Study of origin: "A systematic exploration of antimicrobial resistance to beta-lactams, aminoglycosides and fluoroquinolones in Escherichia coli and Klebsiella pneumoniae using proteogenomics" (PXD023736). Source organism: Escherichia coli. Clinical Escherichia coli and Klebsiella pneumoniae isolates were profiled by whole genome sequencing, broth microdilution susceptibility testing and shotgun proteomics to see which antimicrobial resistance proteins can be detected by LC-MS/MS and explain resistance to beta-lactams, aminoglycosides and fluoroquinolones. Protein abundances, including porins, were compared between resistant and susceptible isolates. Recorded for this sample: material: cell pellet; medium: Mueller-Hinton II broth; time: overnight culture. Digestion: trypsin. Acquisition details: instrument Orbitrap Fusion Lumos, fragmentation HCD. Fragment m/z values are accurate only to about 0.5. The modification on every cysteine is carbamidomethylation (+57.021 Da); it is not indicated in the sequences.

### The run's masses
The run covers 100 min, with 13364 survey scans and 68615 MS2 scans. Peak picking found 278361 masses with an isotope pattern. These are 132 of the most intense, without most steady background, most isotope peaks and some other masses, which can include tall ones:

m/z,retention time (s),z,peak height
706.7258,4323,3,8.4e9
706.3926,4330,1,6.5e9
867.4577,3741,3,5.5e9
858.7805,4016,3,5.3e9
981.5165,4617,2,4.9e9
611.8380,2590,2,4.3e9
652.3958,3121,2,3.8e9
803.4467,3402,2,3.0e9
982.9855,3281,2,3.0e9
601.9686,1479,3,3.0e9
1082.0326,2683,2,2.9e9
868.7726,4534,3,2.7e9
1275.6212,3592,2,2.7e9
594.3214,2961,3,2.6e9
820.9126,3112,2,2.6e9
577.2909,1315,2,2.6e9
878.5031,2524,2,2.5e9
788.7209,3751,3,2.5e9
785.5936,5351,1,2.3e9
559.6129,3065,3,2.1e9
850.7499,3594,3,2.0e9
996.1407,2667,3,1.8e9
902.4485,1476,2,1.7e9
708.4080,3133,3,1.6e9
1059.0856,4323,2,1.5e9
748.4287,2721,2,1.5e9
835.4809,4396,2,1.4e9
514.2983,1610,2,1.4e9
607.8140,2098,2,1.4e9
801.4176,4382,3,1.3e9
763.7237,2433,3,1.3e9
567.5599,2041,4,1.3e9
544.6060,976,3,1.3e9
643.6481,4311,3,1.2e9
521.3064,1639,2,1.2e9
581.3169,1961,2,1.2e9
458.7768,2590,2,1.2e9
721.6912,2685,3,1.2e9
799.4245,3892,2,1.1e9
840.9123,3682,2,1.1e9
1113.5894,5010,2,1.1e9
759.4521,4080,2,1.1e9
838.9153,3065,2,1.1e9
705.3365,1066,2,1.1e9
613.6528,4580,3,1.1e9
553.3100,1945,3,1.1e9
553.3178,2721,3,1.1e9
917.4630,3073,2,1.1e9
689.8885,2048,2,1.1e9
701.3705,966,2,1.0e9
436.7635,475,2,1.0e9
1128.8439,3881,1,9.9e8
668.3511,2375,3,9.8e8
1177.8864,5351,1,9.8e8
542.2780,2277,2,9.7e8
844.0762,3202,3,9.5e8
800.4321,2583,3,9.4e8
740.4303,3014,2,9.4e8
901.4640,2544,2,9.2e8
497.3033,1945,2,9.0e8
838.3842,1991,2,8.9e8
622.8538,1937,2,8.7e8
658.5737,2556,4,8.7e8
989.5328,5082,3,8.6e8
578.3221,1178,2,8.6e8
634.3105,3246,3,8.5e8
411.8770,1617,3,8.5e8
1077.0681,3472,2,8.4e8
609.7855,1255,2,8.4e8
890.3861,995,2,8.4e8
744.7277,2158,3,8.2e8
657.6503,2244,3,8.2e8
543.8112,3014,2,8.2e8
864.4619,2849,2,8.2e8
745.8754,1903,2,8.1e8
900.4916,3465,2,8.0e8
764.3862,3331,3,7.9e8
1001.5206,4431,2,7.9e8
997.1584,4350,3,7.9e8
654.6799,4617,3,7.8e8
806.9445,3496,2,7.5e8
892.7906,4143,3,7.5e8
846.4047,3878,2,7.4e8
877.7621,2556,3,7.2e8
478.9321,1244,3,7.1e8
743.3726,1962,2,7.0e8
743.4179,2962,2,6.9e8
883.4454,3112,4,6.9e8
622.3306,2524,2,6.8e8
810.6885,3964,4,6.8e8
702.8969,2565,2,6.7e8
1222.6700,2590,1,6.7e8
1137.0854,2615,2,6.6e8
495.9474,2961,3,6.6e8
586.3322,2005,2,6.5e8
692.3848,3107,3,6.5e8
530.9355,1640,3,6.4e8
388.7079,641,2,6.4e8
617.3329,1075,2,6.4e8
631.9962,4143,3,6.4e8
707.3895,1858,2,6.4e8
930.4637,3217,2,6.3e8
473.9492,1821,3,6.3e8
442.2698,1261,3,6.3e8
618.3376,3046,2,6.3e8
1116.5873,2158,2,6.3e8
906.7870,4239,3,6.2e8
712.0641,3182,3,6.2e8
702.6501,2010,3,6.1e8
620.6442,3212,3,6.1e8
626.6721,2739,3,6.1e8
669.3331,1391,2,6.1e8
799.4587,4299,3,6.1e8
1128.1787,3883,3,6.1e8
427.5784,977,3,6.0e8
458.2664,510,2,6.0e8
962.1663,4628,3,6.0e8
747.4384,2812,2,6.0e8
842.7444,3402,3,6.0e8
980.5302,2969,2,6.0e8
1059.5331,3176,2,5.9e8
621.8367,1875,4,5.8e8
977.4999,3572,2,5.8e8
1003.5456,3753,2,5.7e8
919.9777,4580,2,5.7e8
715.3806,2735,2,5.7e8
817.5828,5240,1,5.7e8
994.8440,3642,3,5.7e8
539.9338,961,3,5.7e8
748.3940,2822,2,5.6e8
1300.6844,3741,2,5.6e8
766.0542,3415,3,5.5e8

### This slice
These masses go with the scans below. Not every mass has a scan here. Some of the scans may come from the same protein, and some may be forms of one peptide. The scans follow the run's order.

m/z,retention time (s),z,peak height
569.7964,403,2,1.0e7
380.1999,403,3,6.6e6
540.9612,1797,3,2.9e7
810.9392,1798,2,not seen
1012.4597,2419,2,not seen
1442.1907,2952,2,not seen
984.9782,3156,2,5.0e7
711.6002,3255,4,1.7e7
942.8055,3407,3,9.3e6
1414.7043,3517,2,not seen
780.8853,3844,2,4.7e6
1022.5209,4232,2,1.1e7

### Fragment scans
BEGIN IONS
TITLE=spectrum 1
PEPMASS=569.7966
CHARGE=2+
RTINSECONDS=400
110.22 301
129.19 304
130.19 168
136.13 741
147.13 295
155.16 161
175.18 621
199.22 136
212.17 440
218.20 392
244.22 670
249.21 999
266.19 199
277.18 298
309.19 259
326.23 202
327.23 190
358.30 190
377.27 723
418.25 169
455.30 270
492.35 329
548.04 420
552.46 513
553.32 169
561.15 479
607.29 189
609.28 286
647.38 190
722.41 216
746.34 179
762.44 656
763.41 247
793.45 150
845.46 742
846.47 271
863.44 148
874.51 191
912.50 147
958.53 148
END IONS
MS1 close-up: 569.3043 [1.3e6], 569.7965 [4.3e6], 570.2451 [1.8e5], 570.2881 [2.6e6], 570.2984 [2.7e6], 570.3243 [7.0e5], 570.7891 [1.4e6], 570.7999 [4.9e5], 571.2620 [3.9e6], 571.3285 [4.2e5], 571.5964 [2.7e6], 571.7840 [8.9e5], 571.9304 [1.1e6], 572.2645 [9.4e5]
Best candidate: YIVRDDTTR
How sure: firm
Protein: Phosphoenolpyruvate carboxykinase (ATP) (pckA, P22259)
Identified fragments:
y1	175.18
y3	377.27
y4	492.35
y5	607.29
y6	763.41
b2	277.18
b5	647.38
b6	762.44
b7	863.44
y6-17	746.34
y8-17	958.53
b3-18	358.30
a2	249.21
b7-18 or y7-17	845.46
precursor-18^2	561.15

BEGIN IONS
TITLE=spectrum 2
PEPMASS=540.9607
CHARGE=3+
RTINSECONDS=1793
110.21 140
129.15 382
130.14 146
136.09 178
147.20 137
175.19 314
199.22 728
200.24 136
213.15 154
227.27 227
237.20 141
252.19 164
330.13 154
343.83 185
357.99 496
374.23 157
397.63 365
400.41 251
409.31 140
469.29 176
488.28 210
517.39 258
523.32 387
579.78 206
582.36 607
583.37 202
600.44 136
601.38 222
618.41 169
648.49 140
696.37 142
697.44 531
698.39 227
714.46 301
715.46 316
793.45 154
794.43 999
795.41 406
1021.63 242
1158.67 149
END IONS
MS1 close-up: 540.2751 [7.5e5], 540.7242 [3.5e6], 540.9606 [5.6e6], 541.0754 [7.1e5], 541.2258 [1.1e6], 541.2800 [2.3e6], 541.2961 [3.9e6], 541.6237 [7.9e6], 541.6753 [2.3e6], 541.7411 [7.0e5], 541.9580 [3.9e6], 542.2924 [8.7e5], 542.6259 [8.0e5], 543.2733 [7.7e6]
Best candidate: LIVHHNLPDLMYR
How sure: firm
Protein: Inducible lysine decarboxylase (cadA, P0A9H4)
Identified fragments:
y1	175.19
y3	469.29
y4	582.36
y5	697.44
y6	794.43
y6^2	397.63
y9	1158.67
y9^2	579.78
y10^2	648.49
b2	227.27
b5	600.44
b6	714.46
b6^2	357.99
a2	199.22
y8 or b9-18	1021.63
imm. H	110.21
imm. Y	136.09
y4 M+1	583.37
y5 M+1	698.39
y6 M+1	795.41

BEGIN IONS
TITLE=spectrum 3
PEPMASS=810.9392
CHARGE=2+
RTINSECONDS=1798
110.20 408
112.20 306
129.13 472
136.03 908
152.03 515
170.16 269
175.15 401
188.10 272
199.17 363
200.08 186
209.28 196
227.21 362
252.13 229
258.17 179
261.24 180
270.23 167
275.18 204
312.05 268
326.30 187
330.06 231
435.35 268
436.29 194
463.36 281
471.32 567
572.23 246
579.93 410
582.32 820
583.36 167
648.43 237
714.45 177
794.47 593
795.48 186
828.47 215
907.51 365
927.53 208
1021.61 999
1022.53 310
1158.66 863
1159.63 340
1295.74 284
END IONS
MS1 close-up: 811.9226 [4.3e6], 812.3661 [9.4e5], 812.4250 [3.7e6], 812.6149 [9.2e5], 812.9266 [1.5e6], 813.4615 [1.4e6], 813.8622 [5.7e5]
The same neutral mass as scan 2, at another charge and at about the same time. Recurring here: scan 2's b2, b6, y1, y4, y6, y9, y9^2 and y10^2.
Best candidate: LIVHHNLPDLMYR
How sure: firm
Protein: Inducible lysine decarboxylase (cadA, P0A9H4)
Identified fragments:
y1	175.15
y4	582.32
y6	794.47
y7	907.51
y8	1021.61
y9	1158.66
y9^2	579.93
y10	1295.74
y10^2	648.43
b2	227.21
b3	326.30
b4	463.36
b6	714.45
b2-18	209.28
a2	199.17
a4	435.35
imm. H	110.20
imm. Y	136.03
y4 M+1	583.36
y6 M+1	795.48
y8 M+1	1022.53
y9 M+1	1159.63

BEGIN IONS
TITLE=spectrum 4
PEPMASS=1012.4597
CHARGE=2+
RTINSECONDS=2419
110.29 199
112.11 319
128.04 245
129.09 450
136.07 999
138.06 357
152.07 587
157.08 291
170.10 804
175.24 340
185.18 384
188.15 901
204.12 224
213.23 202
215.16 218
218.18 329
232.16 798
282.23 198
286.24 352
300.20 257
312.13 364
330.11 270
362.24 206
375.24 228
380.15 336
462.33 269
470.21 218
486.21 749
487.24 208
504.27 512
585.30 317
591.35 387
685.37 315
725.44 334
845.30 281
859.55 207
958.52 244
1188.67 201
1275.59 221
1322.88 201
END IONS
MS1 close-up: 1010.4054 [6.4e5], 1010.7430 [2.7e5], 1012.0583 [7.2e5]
Best candidate: ELHGM(+15.99)TEEVYLDEMVGR
How sure: good
Protein: Inducible lysine decarboxylase (cadA, P0A9H4)
Identified fragments:
y1	175.24
y2	232.16
y4	462.33
y5	591.35
b3	380.15
b6	685.37
y1-18	157.08
b3-18	362.24
a2 or y2-17	215.16
imm. H	110.29
imm. Y	136.07

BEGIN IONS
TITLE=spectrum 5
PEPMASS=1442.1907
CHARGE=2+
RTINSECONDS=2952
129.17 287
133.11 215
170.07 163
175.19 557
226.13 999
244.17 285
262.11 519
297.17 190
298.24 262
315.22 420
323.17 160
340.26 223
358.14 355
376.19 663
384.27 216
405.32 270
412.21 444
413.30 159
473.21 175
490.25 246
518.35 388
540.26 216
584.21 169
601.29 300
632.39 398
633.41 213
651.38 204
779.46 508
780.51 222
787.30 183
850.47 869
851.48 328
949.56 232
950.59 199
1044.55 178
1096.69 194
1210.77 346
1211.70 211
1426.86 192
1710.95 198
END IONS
Best candidate: CTNPQWKEQGLNSENFVAFNLTER isolated at M+1
How sure: firm
Protein: Phosphoenolpyruvate carboxykinase (ATP) (pckA, P22259)
Identified fragments:
y1	175.19
y3	405.32
y4	518.35
y5	632.39
y6	779.46
y7	850.47
y8	949.56
y9	1096.69
y10	1210.77
y12	1426.86
y15	1710.95
b2	262.11
b3	376.19
b4	473.21
b5	601.29
b6	787.30
b8	1044.55
b2-18	244.17
b3-18	358.14
b5-17	584.21
a1	133.11
y5 M+1	633.41
y6 M+1	780.51
y7 M+1	851.48
y10 M+1	1211.70

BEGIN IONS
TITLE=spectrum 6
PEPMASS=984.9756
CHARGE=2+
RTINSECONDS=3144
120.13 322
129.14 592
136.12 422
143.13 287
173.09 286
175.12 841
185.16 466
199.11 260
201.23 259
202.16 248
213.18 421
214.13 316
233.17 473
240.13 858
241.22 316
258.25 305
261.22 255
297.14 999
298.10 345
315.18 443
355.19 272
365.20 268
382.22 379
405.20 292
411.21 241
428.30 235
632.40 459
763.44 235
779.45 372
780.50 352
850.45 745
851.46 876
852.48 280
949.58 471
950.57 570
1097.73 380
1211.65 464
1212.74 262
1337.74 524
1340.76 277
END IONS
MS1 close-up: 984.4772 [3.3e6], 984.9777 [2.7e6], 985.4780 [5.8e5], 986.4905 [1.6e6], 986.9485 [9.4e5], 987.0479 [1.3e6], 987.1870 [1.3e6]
Best candidate: EQGLNSEN(+0.98)FVAFNLTER
How sure: tentative
Not ruled out: EQGLNSENFVAFN(+0.98)LTER (speculative); EQGLNSENFVAFNLTER isolated at M+1 (speculative)
Protein: Phosphoenolpyruvate carboxykinase (ATP) (pckA, P22259), if the peptide is right
Identified fragments (best match):
y1	175.12
y3	405.20
y5	632.40
y6	779.45
y7	850.45
y8	949.58
y10	1211.65
y11	1340.76
b2	258.25
b3	315.18
b4	428.30
b12	1337.74
b2-18	240.13
b3-18	297.14
b4-17	411.21
imm. F	120.13
y10 M+1	1212.74

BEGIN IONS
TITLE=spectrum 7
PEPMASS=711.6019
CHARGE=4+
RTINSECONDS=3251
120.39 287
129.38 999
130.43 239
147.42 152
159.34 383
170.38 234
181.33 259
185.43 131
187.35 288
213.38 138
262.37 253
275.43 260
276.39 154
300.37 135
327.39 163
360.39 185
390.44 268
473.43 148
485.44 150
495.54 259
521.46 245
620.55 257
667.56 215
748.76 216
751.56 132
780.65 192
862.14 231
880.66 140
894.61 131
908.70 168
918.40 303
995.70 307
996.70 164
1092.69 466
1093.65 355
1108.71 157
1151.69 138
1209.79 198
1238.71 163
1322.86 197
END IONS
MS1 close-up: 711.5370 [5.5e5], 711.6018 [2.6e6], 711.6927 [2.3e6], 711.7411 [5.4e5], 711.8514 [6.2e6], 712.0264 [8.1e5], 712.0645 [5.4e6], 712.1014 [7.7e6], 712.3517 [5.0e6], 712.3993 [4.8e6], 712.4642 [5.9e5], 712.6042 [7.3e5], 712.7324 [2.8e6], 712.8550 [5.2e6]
Best candidate: NM(+15.99)FIRPSDEELAGFKPDFIVMN(+0.98)GAK
How sure: good
Protein: Phosphoenolpyruvate carboxykinase (ATP) (pckA, P22259)
Identified fragments:
y1	147.42
y3	275.43
y4	390.44
y5	521.46
y6	620.55
y8	880.66
y9	995.70
y10	1092.69
y14^2	748.76
b2	262.37
y1-18	129.38
imm. F	120.39
y9 M+1	996.70
y10 M+1	1093.65

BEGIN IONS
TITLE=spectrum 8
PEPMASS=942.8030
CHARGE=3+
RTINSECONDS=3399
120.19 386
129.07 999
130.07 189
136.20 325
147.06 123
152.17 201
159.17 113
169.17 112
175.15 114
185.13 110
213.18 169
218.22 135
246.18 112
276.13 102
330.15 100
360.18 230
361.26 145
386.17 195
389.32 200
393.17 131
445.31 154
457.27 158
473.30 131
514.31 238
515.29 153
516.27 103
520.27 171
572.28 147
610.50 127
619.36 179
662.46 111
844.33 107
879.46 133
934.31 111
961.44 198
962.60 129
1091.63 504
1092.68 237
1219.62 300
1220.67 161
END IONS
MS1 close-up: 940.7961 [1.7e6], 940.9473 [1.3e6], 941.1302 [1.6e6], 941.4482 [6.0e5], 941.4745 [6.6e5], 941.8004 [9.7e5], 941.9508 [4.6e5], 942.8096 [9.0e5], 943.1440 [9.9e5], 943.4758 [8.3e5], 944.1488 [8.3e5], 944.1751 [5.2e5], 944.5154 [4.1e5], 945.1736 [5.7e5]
Best candidate: NMFIRPSDEELAGFKPDFIVMNGAK
How sure: firm
Protein: Phosphoenolpyruvate carboxykinase (ATP) (pckA, P22259)
Identified fragments:
y1	147.06
y2	218.22
y4	389.32
y5	520.27
y6	619.36
y8	879.46
y10	1091.63
b2	246.18
b3	393.17
b5	662.46
b8	961.44
y1-18	129.07
b10^2 or y11^2	610.50
imm. F	120.19
b8 M+1	962.60
y10 M+1	1092.68

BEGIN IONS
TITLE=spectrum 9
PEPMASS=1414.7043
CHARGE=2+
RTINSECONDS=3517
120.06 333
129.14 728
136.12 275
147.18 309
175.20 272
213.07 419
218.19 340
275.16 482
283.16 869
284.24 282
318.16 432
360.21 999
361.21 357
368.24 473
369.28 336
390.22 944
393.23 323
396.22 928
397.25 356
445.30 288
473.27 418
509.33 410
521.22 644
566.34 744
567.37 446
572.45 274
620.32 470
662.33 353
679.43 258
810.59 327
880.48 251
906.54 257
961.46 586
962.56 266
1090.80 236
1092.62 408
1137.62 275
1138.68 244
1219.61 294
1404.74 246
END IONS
Best candidate: NMFIRPSDEELAGFKPDFIVMN(+0.98)GAK isolated at M+1
How sure: good
Protein: Phosphoenolpyruvate carboxykinase (ATP) (pckA, P22259)
Identified fragments:
y1	147.18
y2	218.19
y3	275.16
y4	390.22
y5	521.22
y6	620.32
y8	880.48
y10	1092.62
b3	393.23
b5	662.33
b8	961.46
b10	1219.61
y1-18	129.14
imm. F	120.06
b8 M+1	962.56

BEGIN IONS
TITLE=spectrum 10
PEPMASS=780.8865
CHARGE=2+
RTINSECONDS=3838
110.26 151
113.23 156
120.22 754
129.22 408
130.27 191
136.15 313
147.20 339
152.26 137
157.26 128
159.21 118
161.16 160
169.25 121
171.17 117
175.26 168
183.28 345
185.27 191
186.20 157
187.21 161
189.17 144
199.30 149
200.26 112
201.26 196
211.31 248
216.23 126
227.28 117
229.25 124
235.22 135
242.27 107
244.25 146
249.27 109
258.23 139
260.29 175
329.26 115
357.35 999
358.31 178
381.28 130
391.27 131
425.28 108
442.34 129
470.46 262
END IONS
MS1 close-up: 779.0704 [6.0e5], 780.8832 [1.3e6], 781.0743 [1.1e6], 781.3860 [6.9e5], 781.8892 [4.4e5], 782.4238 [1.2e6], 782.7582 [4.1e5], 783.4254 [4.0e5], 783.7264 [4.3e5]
Best candidate: GMFSMM(+15.99)NYLLPLK
How sure: tentative
Not ruled out: GMFSM(+15.99)MNYLLPLK (tentative)
Protein: Phosphoenolpyruvate carboxykinase (ATP) (pckA, P22259)
Identified fragments (best match):
y1	147.20
y2	260.29
y3	357.35
y4	470.46
b2	189.17
y1-18	129.22
y2-18	242.27
b2-18	171.17
a2	161.16
imm. F	120.22
imm. Y	136.15
y3 M+1	358.31

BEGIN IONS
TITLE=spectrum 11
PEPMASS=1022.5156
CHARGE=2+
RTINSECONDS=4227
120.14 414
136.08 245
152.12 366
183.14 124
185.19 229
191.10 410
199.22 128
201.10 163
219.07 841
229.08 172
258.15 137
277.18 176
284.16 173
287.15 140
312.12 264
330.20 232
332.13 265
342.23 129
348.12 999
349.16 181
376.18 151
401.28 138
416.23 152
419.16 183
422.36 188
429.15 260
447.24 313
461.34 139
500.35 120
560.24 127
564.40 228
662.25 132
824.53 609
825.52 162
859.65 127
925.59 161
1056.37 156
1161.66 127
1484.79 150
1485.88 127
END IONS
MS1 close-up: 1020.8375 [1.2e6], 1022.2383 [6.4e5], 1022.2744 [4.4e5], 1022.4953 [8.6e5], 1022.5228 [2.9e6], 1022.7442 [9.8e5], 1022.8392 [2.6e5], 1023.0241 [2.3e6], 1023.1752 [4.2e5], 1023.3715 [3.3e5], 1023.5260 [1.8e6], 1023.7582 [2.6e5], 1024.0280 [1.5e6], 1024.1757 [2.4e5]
Best candidate: AFEVLPTMVMTPYAAFQK
How sure: firm
Protein: Inducible lysine decarboxylase (cadA, P0A9H4)
Identified fragments:
y3	422.36
y5	564.40
y7	824.53
y8	925.59
y9	1056.37
y13	1484.79
b2	219.07
b3	348.12
b4	447.24
b5	560.24
y2-17	258.15
b2-18	201.10
b3-18	330.20
b4-18	429.15
a2	191.10
a4	419.16
imm. F	120.14
imm. Y	136.08
y7 M+1	825.52
y13 M+1	1485.88

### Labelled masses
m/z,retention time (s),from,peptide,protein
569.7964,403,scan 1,YIVRDDTTR,pckA
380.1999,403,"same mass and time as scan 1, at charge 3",YIVRDDTTR,pckA
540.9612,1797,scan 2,LIVHHNLPDLMYR,cadA
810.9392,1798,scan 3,LIVHHNLPDLMYR,cadA
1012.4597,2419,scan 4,ELHGM(+15.99)TEEVYLDEMVGR,cadA
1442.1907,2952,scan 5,CTNPQWKEQGLNSENFVAFNLTER isolated at M+1,pckA
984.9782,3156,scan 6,EQGLNSEN(+0.98)FVAFNLTER (only a guess),"pckA, if the peptide is right"
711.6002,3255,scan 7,NM(+15.99)FIRPSDEELAGFKPDFIVMN(+0.98)GAK,pckA
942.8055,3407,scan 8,NMFIRPSDEELAGFKPDFIVMNGAK,pckA
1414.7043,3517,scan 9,NMFIRPSDEELAGFKPDFIVMN(+0.98)GAK isolated at M+1,pckA
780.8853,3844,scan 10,GMFSMM(+15.99)NYLLPLK (site uncertain),pckA
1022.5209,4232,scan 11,AFEVLPTMVMTPYAAFQK,cadA

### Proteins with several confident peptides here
- Scans 1, 5, 7, 8, 9 and 10: 4 peptides of Phosphoenolpyruvate carboxykinase (ATP) (pckA, P22259). These scans cover residues 71-79, 150-198 and 214-226 of its 540 residues. Scan 6 may belong here too.
- Scans 2, 3, 4 and 11: 3 peptides of Inducible lysine decarboxylase (cadA, P0A9H4). These scans cover residues 596-643 of its 715 residues.